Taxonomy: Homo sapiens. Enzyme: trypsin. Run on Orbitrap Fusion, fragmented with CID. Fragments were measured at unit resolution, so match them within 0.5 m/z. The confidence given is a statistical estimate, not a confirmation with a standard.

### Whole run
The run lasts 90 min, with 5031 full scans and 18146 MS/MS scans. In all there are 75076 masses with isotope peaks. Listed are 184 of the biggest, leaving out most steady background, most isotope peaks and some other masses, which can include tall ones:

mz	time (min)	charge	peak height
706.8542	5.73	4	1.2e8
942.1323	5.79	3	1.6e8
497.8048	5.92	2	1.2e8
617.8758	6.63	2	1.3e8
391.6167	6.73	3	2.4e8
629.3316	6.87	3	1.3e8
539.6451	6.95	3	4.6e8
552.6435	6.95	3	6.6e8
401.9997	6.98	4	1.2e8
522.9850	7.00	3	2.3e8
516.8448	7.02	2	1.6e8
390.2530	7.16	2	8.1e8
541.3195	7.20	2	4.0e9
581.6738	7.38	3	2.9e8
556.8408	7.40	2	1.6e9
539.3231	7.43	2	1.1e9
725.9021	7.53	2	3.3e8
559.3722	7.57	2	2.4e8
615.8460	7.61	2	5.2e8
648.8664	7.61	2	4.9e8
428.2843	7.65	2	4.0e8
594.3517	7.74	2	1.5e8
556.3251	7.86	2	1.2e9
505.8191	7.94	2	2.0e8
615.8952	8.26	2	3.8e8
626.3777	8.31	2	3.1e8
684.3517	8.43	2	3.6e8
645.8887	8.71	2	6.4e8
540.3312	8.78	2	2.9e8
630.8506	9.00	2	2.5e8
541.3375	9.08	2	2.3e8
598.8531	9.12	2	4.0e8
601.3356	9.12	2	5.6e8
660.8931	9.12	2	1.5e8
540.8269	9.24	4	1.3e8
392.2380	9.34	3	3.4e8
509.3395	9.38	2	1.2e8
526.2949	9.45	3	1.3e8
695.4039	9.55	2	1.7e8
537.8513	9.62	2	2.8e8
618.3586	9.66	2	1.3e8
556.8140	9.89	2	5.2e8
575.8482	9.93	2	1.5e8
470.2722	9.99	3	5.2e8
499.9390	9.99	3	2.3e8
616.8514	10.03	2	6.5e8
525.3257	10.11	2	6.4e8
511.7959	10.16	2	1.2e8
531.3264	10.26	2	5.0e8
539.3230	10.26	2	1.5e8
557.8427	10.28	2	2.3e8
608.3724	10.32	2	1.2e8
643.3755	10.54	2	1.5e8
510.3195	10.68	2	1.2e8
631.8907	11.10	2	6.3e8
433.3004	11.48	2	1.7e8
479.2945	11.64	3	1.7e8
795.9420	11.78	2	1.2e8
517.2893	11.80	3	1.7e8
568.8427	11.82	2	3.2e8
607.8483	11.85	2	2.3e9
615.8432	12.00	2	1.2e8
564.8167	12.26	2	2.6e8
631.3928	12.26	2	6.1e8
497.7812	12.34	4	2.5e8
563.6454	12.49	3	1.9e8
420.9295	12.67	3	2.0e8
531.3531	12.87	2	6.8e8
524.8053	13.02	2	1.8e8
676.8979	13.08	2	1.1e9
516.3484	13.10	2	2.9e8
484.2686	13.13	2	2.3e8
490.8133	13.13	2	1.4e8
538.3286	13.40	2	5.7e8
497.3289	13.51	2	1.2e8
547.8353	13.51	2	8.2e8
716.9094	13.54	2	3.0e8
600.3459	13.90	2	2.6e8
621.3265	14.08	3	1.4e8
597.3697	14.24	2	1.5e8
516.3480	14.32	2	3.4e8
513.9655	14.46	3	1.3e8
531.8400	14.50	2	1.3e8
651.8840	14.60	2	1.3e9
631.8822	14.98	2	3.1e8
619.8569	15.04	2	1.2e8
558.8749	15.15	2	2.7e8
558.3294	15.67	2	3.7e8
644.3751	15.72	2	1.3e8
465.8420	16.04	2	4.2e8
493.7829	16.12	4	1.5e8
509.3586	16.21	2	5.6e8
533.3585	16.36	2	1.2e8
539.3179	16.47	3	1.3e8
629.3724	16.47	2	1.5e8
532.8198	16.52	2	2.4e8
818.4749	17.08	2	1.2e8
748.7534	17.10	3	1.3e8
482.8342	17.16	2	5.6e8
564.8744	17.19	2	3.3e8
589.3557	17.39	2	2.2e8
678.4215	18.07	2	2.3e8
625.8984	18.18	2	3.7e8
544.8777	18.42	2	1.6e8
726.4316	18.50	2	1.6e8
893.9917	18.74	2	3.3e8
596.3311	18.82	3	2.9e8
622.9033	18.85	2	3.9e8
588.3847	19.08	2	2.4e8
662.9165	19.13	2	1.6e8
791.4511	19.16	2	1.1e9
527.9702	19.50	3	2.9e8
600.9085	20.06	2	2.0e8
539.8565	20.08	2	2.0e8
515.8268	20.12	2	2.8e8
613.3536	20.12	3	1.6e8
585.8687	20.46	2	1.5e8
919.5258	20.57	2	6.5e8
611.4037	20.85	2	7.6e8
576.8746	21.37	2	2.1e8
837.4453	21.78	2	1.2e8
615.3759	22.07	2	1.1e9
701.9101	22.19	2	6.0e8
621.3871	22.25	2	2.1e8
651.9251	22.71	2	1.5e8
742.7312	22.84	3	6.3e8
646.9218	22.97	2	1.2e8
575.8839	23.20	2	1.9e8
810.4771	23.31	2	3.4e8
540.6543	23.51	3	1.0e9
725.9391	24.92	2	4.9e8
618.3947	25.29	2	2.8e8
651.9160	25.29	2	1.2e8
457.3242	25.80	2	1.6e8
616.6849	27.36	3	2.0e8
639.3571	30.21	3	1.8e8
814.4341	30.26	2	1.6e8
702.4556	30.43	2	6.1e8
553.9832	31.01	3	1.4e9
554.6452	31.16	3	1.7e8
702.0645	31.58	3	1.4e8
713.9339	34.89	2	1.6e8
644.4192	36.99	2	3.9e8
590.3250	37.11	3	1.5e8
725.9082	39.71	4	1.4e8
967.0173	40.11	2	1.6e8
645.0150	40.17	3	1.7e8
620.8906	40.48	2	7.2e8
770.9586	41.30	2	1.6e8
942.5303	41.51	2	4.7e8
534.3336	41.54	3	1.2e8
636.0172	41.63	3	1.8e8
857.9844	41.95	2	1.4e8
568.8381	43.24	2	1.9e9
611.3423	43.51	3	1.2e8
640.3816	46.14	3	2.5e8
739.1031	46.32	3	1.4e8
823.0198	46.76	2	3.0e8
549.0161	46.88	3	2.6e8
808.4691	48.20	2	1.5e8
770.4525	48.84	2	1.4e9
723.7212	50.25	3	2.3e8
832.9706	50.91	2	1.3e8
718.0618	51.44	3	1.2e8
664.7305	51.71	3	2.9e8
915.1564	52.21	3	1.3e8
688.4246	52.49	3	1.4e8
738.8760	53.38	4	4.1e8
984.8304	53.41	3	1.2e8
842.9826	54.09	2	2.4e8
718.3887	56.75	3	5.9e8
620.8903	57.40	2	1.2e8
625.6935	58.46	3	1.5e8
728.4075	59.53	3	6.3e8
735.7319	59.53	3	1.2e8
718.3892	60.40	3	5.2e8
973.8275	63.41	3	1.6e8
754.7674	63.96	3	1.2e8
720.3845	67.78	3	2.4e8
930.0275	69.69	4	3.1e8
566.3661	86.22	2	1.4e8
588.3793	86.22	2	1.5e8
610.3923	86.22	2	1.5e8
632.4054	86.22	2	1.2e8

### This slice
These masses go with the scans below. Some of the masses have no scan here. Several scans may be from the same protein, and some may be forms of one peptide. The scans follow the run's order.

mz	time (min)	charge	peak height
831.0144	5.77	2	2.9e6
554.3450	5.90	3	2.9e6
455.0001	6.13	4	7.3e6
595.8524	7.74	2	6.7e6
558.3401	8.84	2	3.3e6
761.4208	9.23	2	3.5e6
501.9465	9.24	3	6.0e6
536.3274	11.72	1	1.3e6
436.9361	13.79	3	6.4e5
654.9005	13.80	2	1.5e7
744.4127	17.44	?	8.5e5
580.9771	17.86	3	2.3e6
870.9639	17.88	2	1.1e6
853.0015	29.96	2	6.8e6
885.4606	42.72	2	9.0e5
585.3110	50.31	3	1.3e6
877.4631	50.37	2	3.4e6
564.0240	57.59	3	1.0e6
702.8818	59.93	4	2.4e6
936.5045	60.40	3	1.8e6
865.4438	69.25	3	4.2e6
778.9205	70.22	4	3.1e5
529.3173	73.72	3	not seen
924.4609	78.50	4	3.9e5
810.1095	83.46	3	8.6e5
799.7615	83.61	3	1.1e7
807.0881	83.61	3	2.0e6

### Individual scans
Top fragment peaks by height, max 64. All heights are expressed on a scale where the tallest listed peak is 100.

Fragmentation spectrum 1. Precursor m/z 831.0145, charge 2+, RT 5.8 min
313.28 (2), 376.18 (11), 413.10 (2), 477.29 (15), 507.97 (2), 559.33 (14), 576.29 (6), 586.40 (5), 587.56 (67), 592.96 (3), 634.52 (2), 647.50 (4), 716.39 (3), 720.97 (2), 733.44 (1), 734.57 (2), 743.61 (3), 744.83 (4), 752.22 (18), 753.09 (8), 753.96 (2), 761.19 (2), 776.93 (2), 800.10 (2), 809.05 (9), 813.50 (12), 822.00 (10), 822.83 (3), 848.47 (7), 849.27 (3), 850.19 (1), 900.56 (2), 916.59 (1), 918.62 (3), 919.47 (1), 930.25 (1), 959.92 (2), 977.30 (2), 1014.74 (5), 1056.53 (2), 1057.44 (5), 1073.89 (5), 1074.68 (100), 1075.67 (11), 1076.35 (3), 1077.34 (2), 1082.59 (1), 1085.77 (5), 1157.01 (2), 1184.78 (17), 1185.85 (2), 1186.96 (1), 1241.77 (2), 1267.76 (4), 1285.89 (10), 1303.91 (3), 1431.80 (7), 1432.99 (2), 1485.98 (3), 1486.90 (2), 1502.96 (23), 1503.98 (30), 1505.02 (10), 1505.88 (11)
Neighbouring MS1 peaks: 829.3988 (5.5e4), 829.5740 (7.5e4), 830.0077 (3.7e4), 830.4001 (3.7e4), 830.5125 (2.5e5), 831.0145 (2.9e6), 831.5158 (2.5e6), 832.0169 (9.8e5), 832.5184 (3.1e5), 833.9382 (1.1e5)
Assignments:
mz,ion
376.18,y1
477.29,y2
576.29,y3
647.50,y4
848.47,y6
1074.68,y8
587.56,b1
813.50,b3
900.56,b4
1014.74,b5
1085.77,b6
1184.78,b7
1285.89,b8
743.61,y5-H2O
1056.53,y8-H2O
1267.76,b8-H2O
559.33,a1 or y3-NH3
822.00,precursor-H2O(2+)
1075.67,y8 M+1
1185.85,b7 M+1
Candidate sequences:
1. (+229.16)-K(+229.16)PESNAVTK(+229.16)	0.99

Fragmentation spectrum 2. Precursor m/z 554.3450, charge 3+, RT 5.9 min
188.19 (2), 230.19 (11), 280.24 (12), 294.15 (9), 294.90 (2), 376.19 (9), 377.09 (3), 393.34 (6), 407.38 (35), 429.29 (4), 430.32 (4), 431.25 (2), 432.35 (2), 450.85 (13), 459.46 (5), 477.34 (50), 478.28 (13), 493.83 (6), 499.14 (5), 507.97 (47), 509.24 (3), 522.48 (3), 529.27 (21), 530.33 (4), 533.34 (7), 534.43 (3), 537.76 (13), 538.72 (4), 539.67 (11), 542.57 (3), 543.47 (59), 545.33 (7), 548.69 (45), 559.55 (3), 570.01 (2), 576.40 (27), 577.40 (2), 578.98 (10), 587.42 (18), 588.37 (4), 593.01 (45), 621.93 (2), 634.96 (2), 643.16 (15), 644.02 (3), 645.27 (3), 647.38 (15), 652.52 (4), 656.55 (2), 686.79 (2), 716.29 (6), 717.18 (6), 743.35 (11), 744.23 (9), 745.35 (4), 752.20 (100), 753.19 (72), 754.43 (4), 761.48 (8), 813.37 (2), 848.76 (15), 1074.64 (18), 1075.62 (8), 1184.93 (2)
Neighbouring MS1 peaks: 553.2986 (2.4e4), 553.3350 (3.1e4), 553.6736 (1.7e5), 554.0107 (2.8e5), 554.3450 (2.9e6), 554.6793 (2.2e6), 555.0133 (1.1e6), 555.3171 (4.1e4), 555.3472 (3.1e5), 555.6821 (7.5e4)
Same neutral mass as scan 1, at another charge and at about the same time. The peaks in common include that scan's b1, y1, y2, y3, y4 and y8.
Assignments:
mz,ion
376.19,y1
477.34,y2
576.40,y3
647.38,y4
761.48,y5
1074.64,y8
537.76,y8(2+)
587.42,b1
294.15,b1(2+)
407.38,b3(2+)
450.85,b4(2+)
507.97,b5(2+)
543.47,b6(2+)
593.01,b7(2+)
643.16,b8(2+)
656.55,a2
529.27,y8-NH3(2+) or y8-H2O(2+)
548.69,precursor-H2O(3+)
377.09,y1 M+1
478.28,y2 M+1
577.40,y3 M+1
588.37,b1 M+1
1075.62,y8 M+1
Candidate sequences:
1. (+229.16)-K(+229.16)PESNAVTK(+229.16)	0.99

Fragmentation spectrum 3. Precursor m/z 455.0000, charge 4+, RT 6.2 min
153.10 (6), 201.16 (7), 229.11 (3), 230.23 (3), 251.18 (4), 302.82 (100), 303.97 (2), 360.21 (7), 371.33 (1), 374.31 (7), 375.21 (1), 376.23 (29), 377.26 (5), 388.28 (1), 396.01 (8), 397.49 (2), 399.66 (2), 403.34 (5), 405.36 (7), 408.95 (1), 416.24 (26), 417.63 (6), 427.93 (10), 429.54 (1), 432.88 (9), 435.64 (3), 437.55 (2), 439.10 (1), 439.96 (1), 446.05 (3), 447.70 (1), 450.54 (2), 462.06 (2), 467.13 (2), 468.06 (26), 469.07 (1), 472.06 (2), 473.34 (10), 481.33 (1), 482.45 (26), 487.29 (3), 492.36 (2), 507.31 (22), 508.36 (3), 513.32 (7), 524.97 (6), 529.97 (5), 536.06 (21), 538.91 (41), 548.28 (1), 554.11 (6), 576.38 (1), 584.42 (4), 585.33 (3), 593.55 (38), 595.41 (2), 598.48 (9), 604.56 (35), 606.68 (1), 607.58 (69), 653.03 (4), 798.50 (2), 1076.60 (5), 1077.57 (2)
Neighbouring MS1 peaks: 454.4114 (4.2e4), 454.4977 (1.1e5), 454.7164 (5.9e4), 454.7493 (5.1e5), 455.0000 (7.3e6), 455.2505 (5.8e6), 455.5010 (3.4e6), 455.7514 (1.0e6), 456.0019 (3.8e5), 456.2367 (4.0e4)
Assignments:
mz,ion
376.23,y1
507.31,y2
302.82,y3(2+)
427.93,y5(2+)
536.06,y7(2+)
604.56,y8(2+)
653.03,y9(2+)
468.06,y10(3+)
416.24,b2
513.32,b3
374.31,b5(2+)
417.63,b6(2+)
482.45,b7(2+)
1076.60,b8
538.91,b8(2+)
607.58,b9(2+)
473.34,b7-H2O(2+)
598.48,b9-H2O(2+)
377.26,y1 M+1
508.36,y2 M+1
1077.57,b8 M+1
Candidate sequences:
1. (+229.16)-GEPPHSELHPMK(+229.16)	0.99

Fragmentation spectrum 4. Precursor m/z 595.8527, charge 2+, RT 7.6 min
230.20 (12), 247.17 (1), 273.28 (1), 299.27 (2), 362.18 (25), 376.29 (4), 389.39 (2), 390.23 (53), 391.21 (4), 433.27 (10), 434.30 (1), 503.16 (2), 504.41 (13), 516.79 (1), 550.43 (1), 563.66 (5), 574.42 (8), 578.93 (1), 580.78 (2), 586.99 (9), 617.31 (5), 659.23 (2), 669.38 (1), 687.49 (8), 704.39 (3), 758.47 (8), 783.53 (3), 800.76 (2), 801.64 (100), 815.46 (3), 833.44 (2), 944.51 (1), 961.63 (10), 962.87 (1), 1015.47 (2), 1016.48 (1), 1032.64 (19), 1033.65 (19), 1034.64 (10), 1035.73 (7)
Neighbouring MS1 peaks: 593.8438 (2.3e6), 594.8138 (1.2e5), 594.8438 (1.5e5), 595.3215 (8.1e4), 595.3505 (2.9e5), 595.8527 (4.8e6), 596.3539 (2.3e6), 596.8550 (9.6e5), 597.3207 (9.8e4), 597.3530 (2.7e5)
Assignments:
mz,ion
376.29,y1
433.27,y2
504.41,y3
617.31,y4
704.39,y5
801.64,y6
390.23,b1
574.42,b3
758.47,b5
815.46,b6
783.53,y6-H2O
362.18,a1
586.99,precursor-H2O(2+)
391.21,b1 M+1
434.30,y2 M+1
Candidate sequences:
1. (+229.16)-C(+57.02)PSLAGK(+229.16)	0.99

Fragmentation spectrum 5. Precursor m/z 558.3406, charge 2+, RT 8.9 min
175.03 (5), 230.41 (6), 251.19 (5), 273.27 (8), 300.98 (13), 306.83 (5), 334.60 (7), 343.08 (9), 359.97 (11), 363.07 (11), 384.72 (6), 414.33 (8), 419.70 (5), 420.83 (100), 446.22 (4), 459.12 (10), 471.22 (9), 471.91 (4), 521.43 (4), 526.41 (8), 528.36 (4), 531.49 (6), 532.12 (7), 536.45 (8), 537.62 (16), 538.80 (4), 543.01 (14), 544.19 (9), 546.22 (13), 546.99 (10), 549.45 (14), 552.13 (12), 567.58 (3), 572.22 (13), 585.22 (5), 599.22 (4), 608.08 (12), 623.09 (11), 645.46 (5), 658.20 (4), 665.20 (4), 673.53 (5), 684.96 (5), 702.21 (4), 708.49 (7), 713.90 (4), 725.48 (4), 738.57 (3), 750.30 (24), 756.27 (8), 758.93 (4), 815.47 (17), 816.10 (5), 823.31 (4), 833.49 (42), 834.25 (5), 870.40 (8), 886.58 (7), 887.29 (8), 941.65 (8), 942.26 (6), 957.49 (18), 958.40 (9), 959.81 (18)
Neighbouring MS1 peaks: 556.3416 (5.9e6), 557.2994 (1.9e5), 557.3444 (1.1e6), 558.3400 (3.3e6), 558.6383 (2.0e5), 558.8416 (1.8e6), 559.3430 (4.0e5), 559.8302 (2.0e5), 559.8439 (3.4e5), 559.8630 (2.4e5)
Assignments:
mz,ion
175.03,y1
359.97,y3
532.12,y5
702.21,y7
815.47,y8
300.98,b1
471.22,b3
756.27,b6
870.40,b7
941.65,b8
273.27,a1
549.45,precursor-H2O(2+)
Candidate sequences:
1. (+229.16)-ALGLTANAR	0.99

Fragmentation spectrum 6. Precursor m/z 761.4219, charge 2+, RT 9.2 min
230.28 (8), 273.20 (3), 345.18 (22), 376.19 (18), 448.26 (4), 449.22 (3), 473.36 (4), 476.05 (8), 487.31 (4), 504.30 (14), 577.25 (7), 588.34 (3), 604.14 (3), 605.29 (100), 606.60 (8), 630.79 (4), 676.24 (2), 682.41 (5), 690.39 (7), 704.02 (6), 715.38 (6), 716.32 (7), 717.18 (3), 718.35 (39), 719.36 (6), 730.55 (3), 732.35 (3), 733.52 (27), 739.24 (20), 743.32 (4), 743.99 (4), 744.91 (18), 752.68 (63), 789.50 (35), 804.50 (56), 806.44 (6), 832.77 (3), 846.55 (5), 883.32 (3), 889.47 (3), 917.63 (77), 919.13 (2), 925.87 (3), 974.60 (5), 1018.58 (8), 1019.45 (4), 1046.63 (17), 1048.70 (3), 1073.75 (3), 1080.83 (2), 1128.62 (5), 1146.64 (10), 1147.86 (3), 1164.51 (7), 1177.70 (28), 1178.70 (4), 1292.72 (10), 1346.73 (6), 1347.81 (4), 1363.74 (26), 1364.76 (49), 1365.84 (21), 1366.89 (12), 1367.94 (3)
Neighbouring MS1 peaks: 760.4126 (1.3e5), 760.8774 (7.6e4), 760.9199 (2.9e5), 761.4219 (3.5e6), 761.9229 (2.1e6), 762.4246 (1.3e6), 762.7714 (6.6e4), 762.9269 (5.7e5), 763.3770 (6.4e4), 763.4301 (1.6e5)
Assignments:
mz,ion
376.19,y1
504.30,y2
733.52,y4
804.50,y5
917.63,y6
1046.63,y7
1177.70,y8
345.18,b1
605.29,b3
718.35,b4
789.50,b5
1018.58,b7
1146.64,b8
487.31,y2-NH3
588.34,y3-NH3
715.38,y4-H2O
1128.62,b8-H2O
448.26,a2
577.25,a3
690.39,a4
889.47,a6
752.68,precursor-H2O(2+)
719.36,b4 M+1
1019.45,b7 M+1
1178.70,y8 M+1
Candidate sequences:
1. (+229.16)-DMEIAQTQK(+229.16)	0.99

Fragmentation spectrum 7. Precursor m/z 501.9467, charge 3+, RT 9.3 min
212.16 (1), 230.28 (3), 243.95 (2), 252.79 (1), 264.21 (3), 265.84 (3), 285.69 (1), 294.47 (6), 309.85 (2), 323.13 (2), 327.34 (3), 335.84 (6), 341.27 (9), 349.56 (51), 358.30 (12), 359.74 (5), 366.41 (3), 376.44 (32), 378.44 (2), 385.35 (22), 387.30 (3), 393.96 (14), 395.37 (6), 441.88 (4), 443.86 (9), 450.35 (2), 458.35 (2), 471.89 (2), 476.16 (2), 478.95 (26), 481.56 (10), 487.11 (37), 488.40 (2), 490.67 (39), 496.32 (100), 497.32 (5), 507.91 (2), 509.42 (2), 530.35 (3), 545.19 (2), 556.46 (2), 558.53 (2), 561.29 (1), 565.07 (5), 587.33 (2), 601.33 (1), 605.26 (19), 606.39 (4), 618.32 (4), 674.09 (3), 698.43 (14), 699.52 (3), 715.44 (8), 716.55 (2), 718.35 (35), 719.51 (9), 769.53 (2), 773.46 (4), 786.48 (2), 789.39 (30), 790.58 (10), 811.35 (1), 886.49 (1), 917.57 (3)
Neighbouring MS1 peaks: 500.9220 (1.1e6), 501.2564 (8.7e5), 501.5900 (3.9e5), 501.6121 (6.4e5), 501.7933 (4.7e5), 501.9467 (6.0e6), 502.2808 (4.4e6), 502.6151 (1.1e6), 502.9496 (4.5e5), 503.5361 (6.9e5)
Compared with scan 6, the neutral mass is about 18.01 Da lighter. Shared peaks include that scan's b3, b4, b5 and y1. Moved by the same mass: scan 6's y4 to 715.44, y5 to 786.48.
Assignments:
mz,ion
376.44,y1
715.44,y4
786.48,y5
393.96,y5(2+)
605.26,b3
718.35,b4
359.74,b4(2+)
789.39,b5
395.37,b5(2+)
917.57,b6
698.43,y4-NH3
358.30,y4(2+) or y1-H2O
496.32,precursor-H2O(3+)
606.39,b3 M+1
699.52,y4-NH3 M+1
716.55,y4 M+1
719.51,b4 M+1
790.58,b5 M+1
Candidate sequences:
1. (+229.16)-DMEIAQT(-18.01)QK(+229.16)	0.90

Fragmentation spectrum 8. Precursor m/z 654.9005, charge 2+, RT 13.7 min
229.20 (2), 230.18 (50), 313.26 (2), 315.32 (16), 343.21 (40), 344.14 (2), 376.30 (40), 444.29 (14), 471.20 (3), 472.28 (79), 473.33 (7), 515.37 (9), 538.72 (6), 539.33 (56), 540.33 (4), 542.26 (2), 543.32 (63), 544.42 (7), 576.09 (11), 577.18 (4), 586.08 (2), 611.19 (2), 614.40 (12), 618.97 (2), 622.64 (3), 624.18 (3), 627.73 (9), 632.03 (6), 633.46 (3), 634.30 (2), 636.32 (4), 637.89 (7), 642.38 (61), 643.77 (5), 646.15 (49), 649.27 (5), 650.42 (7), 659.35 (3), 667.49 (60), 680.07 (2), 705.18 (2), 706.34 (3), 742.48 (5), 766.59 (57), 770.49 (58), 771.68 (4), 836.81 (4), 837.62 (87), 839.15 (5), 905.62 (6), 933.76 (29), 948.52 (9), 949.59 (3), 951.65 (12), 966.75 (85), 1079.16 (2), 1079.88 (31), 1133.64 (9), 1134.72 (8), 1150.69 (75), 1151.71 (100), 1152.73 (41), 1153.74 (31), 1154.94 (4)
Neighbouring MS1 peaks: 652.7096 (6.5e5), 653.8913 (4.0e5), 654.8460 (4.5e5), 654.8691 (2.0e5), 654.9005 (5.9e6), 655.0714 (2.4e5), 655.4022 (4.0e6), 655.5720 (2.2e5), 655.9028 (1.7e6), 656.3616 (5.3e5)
Assignments:
mz,ion
376.30,y1
539.33,y2
667.49,y3
766.59,y4
837.62,y5
966.75,y6
343.21,b1
472.28,b2
543.32,b3
642.38,b4
770.49,b5
933.76,b6
650.42,y3-NH3
948.52,y6-H2O
315.32,a1
444.29,a2
515.37,a3
614.40,a4
742.48,a5
905.62,a6
646.15,precursor-H2O(2+)
473.33,b2 M+1
540.33,y2 M+1
544.42,b3 M+1
771.68,b5 M+1
Candidate sequences:
1. (+229.16)-LEAVQYK(+229.16)	0.99

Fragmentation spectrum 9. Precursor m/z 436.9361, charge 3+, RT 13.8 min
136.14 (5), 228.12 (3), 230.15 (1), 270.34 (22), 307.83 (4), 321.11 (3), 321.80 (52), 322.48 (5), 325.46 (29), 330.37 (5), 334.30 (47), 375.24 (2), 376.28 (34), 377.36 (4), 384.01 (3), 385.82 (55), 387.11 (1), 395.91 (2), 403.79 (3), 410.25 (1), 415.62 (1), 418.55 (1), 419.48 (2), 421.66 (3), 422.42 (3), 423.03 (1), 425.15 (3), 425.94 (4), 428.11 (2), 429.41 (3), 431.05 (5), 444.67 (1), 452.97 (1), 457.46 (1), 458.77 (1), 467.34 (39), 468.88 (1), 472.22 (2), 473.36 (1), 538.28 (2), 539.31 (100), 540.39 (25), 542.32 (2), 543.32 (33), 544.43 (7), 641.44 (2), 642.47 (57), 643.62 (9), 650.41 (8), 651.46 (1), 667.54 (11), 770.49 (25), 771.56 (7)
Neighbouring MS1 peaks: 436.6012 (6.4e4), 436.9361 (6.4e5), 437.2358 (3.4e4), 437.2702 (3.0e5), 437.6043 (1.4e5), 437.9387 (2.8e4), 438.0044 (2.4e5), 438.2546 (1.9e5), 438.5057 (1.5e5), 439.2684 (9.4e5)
The same neutral mass as scan 8, in a different charge state and at about the same time. Recurring here: that scan's b2, b3, b4, b5, y1, y2 and y3.
Assignments:
mz,ion
376.28,y1
539.31,y2
270.34,y2(2+)
667.54,y3
334.30,y3(2+)
472.22,b2
543.32,b3
642.47,b4
321.80,b4(2+)
770.49,b5
385.82,b5(2+)
467.34,b6(2+)
650.41,y3-NH3
136.14,immonium Y
377.36,y1 M+1
540.39,y2 M+1
544.43,b3 M+1
643.62,b4 M+1
651.46,y3-NH3 M+1
771.56,b5 M+1
Candidate sequences:
1. (+229.16)-LEAVQYK(+229.16)	0.98

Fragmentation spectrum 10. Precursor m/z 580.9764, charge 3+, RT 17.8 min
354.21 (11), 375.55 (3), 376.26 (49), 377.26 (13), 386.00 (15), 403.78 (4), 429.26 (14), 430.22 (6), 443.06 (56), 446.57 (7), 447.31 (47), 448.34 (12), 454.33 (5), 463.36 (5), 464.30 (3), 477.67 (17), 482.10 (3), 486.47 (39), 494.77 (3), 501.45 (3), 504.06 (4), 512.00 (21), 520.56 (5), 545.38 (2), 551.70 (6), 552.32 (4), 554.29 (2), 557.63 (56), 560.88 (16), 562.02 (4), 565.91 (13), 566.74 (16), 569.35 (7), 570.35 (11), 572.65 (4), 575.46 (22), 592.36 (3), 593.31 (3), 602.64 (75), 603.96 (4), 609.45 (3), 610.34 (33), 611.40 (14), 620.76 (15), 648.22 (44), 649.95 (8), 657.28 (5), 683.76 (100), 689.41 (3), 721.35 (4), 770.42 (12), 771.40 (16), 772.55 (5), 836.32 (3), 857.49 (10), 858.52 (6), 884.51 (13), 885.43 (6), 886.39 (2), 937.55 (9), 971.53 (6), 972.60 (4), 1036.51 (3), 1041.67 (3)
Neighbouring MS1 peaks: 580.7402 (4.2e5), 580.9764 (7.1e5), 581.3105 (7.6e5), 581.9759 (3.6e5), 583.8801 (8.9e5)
Assignments:
mz,ion
376.26,y1
447.31,y2
610.34,y3
770.42,y4
857.49,y5
657.28,b4
771.40,b5
884.51,b6
443.06,b6(2+)
971.53,b7
486.47,b7(2+)
566.74,b8(2+)
648.22,b9(2+)
683.76,b10(2+)
593.31,y3-NH3
386.00,y4(2+) or b5(2+)
429.26,y5(2+) or y2-H2O
377.26,y1 M+1
448.34,y2 M+1
611.40,y3 M+1
772.55,b5 M+1
858.52,y5 M+1
885.43,b6 M+1
972.60,b7 M+1
Candidate sequences:
1. (+229.16)-C(+57.02)APVNISC(+57.02)YAK(+229.16)	0.99

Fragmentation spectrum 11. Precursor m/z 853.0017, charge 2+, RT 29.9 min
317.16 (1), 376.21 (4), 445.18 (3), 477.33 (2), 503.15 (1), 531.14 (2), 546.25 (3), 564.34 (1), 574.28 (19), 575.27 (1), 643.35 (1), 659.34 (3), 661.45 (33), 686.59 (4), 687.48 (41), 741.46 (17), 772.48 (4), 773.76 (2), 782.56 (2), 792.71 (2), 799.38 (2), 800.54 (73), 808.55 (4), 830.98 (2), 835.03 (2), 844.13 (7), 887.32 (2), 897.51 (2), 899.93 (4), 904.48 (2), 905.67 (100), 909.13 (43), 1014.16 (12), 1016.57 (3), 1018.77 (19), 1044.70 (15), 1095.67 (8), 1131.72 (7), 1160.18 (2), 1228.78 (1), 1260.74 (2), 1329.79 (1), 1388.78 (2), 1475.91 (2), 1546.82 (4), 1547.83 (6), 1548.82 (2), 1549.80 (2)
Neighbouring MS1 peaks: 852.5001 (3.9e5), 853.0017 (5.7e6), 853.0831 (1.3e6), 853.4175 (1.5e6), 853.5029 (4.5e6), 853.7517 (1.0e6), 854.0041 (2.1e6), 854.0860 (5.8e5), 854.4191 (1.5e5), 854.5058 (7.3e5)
Assignments:
mz,ion
376.21,y1
477.33,y2
661.45,y4
808.55,y5
905.67,y6
1018.77,y7
1131.72,y8
1260.74,y9
445.18,b2
574.28,b3
687.48,b4
800.54,b5
1044.70,b7
1228.78,b9
1329.79,b10
782.56,b5-H2O
659.34,a4
772.48,a5
1016.57,a7
844.13,precursor-H2O(2+)
575.27,b3 M+1
Candidate sequences:
1. (+229.16)-SQEIIPFPSTK(+229.16)	0.99

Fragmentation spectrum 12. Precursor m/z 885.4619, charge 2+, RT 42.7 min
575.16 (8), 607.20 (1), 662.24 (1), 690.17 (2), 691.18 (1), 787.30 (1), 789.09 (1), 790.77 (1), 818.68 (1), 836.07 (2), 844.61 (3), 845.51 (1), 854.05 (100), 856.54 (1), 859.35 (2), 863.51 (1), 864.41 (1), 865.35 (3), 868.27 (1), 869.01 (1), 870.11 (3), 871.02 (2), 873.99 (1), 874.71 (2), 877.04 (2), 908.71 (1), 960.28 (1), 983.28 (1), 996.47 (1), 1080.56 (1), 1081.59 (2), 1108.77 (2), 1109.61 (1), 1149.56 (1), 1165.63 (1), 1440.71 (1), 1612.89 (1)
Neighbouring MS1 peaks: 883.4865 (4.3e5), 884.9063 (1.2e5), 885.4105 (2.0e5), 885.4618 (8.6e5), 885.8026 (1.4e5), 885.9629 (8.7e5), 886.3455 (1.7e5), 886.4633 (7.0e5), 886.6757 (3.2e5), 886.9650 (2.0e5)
Assignments:
mz,ion
1108.77,b7
1109.61,b7 M+1
Candidate sequences:
1. (+229.16)-TFEEC(+57.02)VLGLAM(+15.99)VR	0.90

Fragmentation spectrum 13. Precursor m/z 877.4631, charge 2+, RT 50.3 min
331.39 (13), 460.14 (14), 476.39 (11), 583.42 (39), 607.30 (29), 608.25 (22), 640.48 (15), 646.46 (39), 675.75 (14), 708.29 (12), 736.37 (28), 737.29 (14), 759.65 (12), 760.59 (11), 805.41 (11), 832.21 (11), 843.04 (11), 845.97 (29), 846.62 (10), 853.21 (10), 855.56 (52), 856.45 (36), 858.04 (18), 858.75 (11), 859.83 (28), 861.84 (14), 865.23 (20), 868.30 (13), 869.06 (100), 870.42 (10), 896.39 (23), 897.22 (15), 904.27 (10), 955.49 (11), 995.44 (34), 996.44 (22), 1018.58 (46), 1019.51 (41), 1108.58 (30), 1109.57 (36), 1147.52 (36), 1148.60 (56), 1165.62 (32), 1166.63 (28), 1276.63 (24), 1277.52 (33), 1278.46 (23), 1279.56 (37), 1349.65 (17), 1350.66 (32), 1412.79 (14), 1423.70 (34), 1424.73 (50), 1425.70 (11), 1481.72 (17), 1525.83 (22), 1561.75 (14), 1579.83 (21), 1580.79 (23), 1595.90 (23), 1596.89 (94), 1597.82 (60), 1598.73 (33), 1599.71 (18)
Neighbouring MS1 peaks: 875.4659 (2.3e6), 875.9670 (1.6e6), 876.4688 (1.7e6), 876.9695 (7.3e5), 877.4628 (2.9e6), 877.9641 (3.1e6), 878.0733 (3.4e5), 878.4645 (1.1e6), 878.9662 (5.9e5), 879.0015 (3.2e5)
Assignments:
mz,ion
476.39,y4
646.46,y6
1018.58,y9
1147.52,y10
1276.63,y11
1423.70,y12
607.30,b3
736.37,b4
896.39,b5
995.44,b6
1108.58,b7
1165.62,b8
1349.65,b10
1579.83,b12
1561.75,b12-H2O
708.29,a4
737.29,b4 M+1
897.22,b5 M+1
996.44,b6 M+1
1166.63,b8 M+1
1580.79,b12 M+1
Candidate sequences:
1. (+229.16)-TFEEC(+57.02)VLGLAMVR	0.99

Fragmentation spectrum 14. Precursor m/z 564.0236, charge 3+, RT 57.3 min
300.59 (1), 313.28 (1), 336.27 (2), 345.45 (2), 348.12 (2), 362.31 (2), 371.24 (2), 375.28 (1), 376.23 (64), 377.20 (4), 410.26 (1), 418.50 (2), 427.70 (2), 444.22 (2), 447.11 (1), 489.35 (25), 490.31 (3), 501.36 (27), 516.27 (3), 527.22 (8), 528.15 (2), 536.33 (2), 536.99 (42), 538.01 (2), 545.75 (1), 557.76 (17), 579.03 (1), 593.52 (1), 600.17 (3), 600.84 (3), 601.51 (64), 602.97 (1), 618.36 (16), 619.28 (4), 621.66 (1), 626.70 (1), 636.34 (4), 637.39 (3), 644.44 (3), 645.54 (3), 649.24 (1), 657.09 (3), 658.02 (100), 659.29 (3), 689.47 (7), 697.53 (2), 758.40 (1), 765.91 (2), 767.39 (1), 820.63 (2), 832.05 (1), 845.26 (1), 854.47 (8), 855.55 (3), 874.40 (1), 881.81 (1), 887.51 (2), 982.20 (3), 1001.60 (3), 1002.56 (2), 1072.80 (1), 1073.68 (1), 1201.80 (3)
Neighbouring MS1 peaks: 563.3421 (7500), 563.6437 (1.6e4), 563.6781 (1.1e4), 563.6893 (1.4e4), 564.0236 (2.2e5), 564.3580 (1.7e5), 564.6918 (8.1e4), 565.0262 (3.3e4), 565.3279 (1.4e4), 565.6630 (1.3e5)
Assignments:
mz,ion
376.23,y1
489.35,y2
618.36,y3
689.47,y4
345.45,y4(2+)
644.44,b4
371.24,b5(2+)
854.47,b6
427.70,b6(2+)
1001.60,b7
501.36,b7(2+)
536.99,b8(2+)
1201.80,b9
601.51,b9(2+)
658.02,b10(2+)
377.20,y1 M+1
490.31,y2 M+1
619.28,y3 M+1
855.55,b6 M+1
1002.56,b7 M+1
Candidate sequences:
1. (+229.16)-TIISPLFAELK(+229.16)	0.99

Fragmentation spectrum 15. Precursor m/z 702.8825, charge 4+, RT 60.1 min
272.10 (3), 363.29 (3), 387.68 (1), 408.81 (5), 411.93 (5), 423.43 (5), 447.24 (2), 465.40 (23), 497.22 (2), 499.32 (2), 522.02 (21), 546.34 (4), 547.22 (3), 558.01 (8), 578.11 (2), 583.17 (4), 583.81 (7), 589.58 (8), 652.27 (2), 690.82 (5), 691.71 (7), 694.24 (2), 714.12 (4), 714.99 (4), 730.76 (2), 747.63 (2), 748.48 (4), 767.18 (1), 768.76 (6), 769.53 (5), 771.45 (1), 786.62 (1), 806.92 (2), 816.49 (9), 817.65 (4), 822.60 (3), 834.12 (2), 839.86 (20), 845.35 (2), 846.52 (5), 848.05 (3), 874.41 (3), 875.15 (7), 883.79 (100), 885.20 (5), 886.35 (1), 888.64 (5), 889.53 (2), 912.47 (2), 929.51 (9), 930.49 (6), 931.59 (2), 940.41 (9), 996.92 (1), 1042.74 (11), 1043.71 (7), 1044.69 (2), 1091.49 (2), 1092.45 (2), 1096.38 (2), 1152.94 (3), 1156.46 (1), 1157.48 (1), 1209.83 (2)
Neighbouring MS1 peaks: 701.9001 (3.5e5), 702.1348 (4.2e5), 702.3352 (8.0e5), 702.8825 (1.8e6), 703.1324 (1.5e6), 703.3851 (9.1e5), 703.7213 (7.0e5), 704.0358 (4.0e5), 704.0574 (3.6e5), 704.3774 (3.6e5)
Assignments:
mz,ion
272.10,y2
558.01,y9(2+)
883.79,y15(2+)
940.41,y16(2+)
816.49,b5
929.51,b6
465.40,b6(2+)
1042.74,b7
522.02,b7(2+)
817.65,b5 M+1
930.49,b6 M+1
1043.71,b7 M+1
Candidate sequences:
1. (+229.16)-ILTC(+57.02)VLLPQLPSEPTC(+57.02)QENLPR isolated at M+1	0.90

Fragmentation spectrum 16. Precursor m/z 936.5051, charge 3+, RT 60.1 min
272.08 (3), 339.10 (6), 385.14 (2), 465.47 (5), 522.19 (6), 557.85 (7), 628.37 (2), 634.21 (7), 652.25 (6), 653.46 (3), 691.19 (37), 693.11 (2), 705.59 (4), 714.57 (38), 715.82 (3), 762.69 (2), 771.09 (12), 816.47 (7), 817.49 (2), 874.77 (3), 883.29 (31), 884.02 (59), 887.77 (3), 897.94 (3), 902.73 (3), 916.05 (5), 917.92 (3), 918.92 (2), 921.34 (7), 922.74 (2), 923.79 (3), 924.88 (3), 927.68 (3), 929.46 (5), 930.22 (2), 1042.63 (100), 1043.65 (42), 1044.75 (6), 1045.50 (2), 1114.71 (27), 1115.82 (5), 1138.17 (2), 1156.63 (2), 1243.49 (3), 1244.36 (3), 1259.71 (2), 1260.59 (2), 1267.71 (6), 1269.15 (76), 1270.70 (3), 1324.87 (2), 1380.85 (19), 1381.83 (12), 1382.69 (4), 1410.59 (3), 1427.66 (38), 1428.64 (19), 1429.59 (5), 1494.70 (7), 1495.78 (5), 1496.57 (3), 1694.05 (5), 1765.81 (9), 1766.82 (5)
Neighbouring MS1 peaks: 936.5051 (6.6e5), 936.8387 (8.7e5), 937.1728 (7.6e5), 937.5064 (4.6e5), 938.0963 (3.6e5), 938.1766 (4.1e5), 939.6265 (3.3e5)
Assignments:
mz,ion
272.08,y2
385.14,y3
628.37,y5
1114.71,y9
557.85,y9(2+)
1243.49,y10
1427.66,y12
714.57,y12(2+)
771.09,y13(2+)
1765.81,y15
883.29,y15(2+)
816.47,b5
929.46,b6
1042.63,b7
1267.71,b9
1380.85,b10
691.19,b10(2+)
1694.05,b13
1269.15,b20(2+)
1410.59,y12-NH3
1259.71,b20-H2O(2+)
817.49,b5 M+1
1043.65,b7 M+1
1115.82,y9 M+1
1381.83,b10 M+1
1428.64,y12 M+1
1766.82,y15 M+1
Candidate sequences:
1. (+229.16)-ILTC(+57.02)VLLPQLPSEPTC(+57.02)QENLPR	0.99

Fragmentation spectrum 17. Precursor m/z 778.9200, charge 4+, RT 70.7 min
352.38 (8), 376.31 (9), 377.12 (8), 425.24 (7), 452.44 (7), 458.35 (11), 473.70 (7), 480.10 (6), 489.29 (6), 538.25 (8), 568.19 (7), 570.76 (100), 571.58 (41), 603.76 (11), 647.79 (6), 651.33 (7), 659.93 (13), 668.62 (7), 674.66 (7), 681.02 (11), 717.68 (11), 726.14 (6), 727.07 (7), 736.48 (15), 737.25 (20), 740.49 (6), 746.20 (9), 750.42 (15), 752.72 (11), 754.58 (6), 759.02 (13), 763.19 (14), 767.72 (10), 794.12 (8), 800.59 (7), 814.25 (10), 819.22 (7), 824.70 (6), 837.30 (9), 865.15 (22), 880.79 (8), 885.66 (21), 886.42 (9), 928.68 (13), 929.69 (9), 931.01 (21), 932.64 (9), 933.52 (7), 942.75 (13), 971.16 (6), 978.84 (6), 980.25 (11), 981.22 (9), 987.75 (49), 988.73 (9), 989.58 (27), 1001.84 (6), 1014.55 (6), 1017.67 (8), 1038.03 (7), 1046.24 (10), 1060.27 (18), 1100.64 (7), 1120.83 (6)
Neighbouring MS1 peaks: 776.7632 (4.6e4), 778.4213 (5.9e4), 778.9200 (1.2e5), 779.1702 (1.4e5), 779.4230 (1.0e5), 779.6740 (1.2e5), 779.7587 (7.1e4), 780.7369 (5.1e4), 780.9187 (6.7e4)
Assignments: no assignments
Candidate sequences: no peptide assigned

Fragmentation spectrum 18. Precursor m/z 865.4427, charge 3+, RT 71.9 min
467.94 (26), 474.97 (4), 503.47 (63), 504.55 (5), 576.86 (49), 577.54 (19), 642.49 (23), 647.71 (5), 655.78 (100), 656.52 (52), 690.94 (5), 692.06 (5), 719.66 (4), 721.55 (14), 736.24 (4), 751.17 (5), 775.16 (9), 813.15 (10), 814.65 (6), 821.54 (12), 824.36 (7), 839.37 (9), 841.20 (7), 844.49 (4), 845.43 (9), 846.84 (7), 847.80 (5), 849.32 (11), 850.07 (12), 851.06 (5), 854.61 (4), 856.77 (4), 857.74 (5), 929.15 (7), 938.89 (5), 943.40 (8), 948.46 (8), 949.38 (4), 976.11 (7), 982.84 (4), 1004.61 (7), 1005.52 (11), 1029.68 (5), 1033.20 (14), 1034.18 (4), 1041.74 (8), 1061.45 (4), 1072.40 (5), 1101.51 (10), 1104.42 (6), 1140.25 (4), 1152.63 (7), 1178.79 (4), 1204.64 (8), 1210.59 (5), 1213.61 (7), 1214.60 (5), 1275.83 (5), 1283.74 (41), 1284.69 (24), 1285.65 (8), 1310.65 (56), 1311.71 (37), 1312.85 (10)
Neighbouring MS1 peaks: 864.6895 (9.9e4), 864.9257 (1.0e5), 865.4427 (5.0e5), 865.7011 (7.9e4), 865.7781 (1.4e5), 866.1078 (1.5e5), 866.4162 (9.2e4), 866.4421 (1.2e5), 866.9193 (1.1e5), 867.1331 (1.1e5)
Assignments:
mz,ion
1213.61,y8
1310.65,y9
655.78,y9(2+)
721.55,y10(2+)
821.54,b5
467.94,b6(2+)
1005.52,b7
503.47,b7(2+)
1152.63,b8
576.86,b8(2+)
1283.74,b9
642.49,b9(2+)
690.94,b10(2+)
849.32,b13(2+)
1214.60,y8 M+1
1284.69,b9 M+1
1311.71,y9 M+1
Candidate sequences:
1. (+229.16)-LFPYALAFMPPGYEEDM(+15.99)K(+229.16) isolated at M+1	0.35
2. (+229.16)-DFELDVLEEAYTTEHWLVR	0.30

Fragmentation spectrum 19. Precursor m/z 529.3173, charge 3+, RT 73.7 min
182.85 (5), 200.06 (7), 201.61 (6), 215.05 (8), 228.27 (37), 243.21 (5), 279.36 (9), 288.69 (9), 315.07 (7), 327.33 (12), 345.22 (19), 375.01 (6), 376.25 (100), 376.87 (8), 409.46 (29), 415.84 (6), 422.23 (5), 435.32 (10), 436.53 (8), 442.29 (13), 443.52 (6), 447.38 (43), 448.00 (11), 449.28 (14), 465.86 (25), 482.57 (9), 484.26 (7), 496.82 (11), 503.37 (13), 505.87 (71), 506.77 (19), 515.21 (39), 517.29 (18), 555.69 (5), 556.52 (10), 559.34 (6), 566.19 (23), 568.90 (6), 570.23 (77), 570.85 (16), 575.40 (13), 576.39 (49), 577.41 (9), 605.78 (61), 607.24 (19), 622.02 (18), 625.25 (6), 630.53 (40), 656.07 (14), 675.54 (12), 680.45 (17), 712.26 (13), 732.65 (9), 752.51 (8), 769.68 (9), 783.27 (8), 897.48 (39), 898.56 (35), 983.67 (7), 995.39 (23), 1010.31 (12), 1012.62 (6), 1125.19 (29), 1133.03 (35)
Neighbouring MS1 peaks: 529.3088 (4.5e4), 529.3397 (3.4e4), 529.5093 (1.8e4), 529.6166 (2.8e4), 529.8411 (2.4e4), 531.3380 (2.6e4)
Assignments:
mz,ion
376.25,y1
447.38,y2
576.39,y3
288.69,y3(2+)
345.22,y4(2+)
409.46,y6(2+)
465.86,y7(2+)
515.21,y8(2+)
630.53,y10(2+)
228.27,b2
327.33,b3
279.36,b5(2+)
897.48,b9
449.28,b9(2+)
505.87,b10(2+)
570.23,b11(2+)
605.78,b12(2+)
559.34,y3-NH3
1012.62,y8-NH3
752.51,b7-NH3
496.82,b10-H2O(2+)
200.06,a2
577.41,y3 M+1
Candidate sequences:
1. NLVTEVLGALEAK(+229.16)	0.99

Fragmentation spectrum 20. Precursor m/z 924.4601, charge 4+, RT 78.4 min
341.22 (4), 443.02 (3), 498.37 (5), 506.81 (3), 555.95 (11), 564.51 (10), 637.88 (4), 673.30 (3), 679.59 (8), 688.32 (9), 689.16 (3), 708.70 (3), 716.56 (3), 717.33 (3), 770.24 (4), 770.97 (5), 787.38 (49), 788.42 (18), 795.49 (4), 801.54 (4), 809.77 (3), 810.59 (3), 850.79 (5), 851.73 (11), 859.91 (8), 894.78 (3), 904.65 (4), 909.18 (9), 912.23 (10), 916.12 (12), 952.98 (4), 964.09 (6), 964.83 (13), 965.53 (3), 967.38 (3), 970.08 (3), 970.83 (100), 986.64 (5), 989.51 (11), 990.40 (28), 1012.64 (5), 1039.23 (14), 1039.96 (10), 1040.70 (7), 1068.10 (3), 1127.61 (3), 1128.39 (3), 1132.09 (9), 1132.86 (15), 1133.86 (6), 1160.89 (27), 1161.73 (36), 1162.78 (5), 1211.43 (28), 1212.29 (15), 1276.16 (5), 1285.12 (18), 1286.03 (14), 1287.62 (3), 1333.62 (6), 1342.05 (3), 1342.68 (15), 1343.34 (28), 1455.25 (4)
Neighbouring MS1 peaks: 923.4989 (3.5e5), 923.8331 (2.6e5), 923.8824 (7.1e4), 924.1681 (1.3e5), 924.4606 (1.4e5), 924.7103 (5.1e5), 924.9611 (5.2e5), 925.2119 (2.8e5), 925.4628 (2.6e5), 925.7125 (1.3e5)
Assignments:
mz,ion
851.73,y14(2+)
989.51,y16(2+)
1039.23,y17(2+)
1132.09,y18(2+)
1160.89,y19(2+)
1211.43,y20(2+)
1285.12,y21(2+)
673.30,b4
787.38,b5
1012.64,b7
1127.61,b8
564.51,b8(2+)
688.32,b10(2+)
788.42,b5 M+1
Candidate sequences:
1. (+229.16)-TVENNPQDFTGWVYLLQYVEQENHLMAAR	0.90

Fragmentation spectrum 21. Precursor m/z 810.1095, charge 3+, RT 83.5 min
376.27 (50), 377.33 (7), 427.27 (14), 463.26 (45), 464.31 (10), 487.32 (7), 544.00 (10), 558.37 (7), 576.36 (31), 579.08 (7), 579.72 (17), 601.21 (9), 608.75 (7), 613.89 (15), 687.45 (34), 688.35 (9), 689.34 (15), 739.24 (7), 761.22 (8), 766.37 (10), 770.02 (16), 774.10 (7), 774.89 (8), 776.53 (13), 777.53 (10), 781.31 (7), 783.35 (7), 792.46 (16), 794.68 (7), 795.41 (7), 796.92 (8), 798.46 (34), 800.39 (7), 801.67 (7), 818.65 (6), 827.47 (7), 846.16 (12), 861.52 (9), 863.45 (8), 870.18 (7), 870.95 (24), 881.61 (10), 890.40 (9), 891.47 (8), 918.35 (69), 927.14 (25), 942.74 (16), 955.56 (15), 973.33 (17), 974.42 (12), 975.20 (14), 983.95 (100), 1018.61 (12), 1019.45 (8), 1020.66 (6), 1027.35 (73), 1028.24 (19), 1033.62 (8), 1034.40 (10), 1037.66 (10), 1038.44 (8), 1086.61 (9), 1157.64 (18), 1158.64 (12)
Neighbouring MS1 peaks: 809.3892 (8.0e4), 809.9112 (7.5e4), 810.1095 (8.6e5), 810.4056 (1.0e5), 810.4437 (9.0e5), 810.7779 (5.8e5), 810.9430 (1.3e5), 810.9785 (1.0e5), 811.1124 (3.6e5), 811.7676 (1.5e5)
Assignments:
mz,ion
376.27,y1
463.26,y2
576.36,y3
689.34,y4
776.53,y5
890.40,y6
1037.66,y7
601.21,b4
973.33,b8
1086.61,b9
544.00,b9(2+)
1157.64,b10
579.72,b10(2+)
770.02,b13(2+)
927.14,b16(2+)
983.95,b17(2+)
1027.35,b18(2+)
558.37,y3-H2O
1033.62,y18-H2O(2+)
800.39,b6-NH3
613.89,b11-H2O(2+)
687.45,b12-H2O(2+)
861.52,b15-H2O(2+)
377.33,y1 M+1
464.31,y2 M+1
974.42,b8 M+1
1158.64,b10 M+1
Candidate sequences:
1. (+229.16)-N(+0.98)NAASEGVLASFFNSLLSK(+229.16)	0.55
2. (+229.16)-NN(+0.98)AASEGVLASFFNSLLSK(+229.16)	0.45

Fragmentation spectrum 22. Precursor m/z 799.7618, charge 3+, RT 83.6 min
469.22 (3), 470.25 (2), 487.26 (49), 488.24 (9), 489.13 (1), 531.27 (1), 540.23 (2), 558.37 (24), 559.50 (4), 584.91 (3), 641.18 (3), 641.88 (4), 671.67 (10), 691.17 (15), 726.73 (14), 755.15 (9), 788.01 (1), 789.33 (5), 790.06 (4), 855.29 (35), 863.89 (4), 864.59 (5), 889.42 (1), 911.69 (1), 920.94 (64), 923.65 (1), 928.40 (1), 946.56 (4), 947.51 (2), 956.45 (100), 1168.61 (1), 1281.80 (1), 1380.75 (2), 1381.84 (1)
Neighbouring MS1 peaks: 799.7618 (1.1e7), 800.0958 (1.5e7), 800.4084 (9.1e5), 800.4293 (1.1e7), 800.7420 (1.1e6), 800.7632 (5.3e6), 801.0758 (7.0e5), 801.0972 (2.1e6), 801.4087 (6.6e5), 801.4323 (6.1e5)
Assignments:
mz,ion
487.26,y5
558.37,y6
946.56,y10
584.91,b8(2+)
1281.80,b9
1380.75,b10
691.17,b10(2+)
726.73,b11(2+)
755.15,b12(2+)
863.89,b14(2+)
920.94,b15(2+)
956.45,b16(2+)
469.22,y5-H2O
855.29,b14-H2O(2+)
671.67,y7 or y14(2+)
488.24,y5 M+1
559.50,y6 M+1
947.51,y10 M+1
1381.84,b10 M+1
Candidate sequences:
1. (+229.16)-YADTLFDILVAGSMLAPGGTR	0.90

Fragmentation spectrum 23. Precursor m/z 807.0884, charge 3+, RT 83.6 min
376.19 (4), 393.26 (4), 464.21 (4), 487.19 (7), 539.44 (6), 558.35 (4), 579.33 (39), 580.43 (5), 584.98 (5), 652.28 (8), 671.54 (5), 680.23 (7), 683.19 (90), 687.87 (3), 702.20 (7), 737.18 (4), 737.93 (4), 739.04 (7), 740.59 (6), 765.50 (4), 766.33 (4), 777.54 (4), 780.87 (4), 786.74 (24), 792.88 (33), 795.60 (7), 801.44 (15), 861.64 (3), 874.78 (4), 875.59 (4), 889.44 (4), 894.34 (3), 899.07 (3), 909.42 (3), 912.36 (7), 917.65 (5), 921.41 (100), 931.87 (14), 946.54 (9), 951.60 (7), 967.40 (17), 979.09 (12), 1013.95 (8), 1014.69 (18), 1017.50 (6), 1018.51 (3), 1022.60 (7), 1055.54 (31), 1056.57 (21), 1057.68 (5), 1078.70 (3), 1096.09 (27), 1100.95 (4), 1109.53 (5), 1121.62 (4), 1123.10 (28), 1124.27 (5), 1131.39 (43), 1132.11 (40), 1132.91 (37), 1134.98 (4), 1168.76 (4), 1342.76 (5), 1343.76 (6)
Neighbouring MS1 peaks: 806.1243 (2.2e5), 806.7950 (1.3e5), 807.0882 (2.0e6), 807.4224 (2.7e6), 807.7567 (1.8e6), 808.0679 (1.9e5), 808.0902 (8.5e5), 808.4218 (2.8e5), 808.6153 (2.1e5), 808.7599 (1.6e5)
Assignments: no assignments
Candidate sequences: not identified

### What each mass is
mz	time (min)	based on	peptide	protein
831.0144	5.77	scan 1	(+229.16)-K(+229.16)PESNAVTK(+229.16)	MAP4
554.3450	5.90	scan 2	(+229.16)-K(+229.16)PESNAVTK(+229.16)	MAP4
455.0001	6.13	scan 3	(+229.16)-GEPPHSELHPMK(+229.16)	STK24
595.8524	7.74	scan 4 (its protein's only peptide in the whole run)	(+229.16)-C(+57.02)PSLAGK(+229.16)	CASP8 (rests on one peptide)
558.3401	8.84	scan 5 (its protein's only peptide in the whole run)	(+229.16)-ALGLTANAR	CAMSAP1 (rests on one peptide)
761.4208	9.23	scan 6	(+229.16)-DMEIAQTQK(+229.16)	MAP4
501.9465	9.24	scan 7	(+229.16)-DMEIAQT(-18.01)QK(+229.16)	MAP4
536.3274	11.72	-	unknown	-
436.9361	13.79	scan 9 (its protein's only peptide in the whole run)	(+229.16)-LEAVQYK(+229.16)	CSTA (rests on one peptide)
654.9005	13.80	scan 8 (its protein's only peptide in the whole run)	(+229.16)-LEAVQYK(+229.16)	CSTA (rests on one peptide)
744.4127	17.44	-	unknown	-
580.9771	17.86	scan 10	(+229.16)-C(+57.02)APVNISC(+57.02)YAK(+229.16)	SLC44A1
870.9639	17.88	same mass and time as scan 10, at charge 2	(+229.16)-C(+57.02)APVNISC(+57.02)YAK(+229.16)	SLC44A1
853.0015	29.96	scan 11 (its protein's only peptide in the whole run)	(+229.16)-SQEIIPFPSTK(+229.16)	TDP2 (rests on one peptide)
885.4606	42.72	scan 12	(+229.16)-TFEEC(+57.02)VLGLAM(+15.99)VR	PRPF39
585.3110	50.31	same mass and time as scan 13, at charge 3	(+229.16)-TFEEC(+57.02)VLGLAMVR	PRPF39
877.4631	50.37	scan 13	(+229.16)-TFEEC(+57.02)VLGLAMVR	PRPF39
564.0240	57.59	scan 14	(+229.16)-TIISPLFAELK(+229.16)	STK24
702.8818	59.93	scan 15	(+229.16)-ILTC(+57.02)VLLPQLPSEPTC(+57.02)QENLPR isolated at M+1	LRRC1
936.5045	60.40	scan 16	(+229.16)-ILTC(+57.02)VLLPQLPSEPTC(+57.02)QENLPR	LRRC1
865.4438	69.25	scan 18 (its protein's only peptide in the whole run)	(+229.16)-LFPYALAFMPPGYEEDM(+15.99)K(+229.16) isolated at M+1 (only a guess)	NAA15, if the peptide is right (rests on one peptide)
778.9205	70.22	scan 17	unknown	-
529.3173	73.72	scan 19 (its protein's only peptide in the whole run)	NLVTEVLGALEAK(+229.16)	REEP6 (rests on one peptide)
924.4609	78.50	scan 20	(+229.16)-TVENNPQDFTGWVYLLQYVEQENHLMAAR	PRPF39
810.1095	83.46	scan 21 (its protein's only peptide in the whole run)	(+229.16)-N(+0.98)NAASEGVLASFFNSLLSK(+229.16) (site uncertain)	DYNC1LI2 (rests on one peptide)
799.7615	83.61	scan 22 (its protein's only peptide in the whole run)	(+229.16)-YADTLFDILVAGSMLAPGGTR	BZW2 (rests on one peptide)
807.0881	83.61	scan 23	unknown	-

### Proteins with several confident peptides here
- Scans 1, 2, 6 and 7: 2 peptides of Microtubule-associated protein 4 (MAP4, P27816). These scans cover residues 591-599 and 968-976 of its 1152 residues.
- Scans 3 and 14: 2 peptides of Serine/threonine-protein kinase 24 (STK24, Q9Y6E0). These scans cover residues 227-238 and 378-388 of its 443 residues.
- Scans 12, 13 and 20: 2 peptides of Pre-mRNA-processing factor 39 (PRPF39, Q86UA1). These scans cover residues 87-115 and 446-458 of its 669 residues.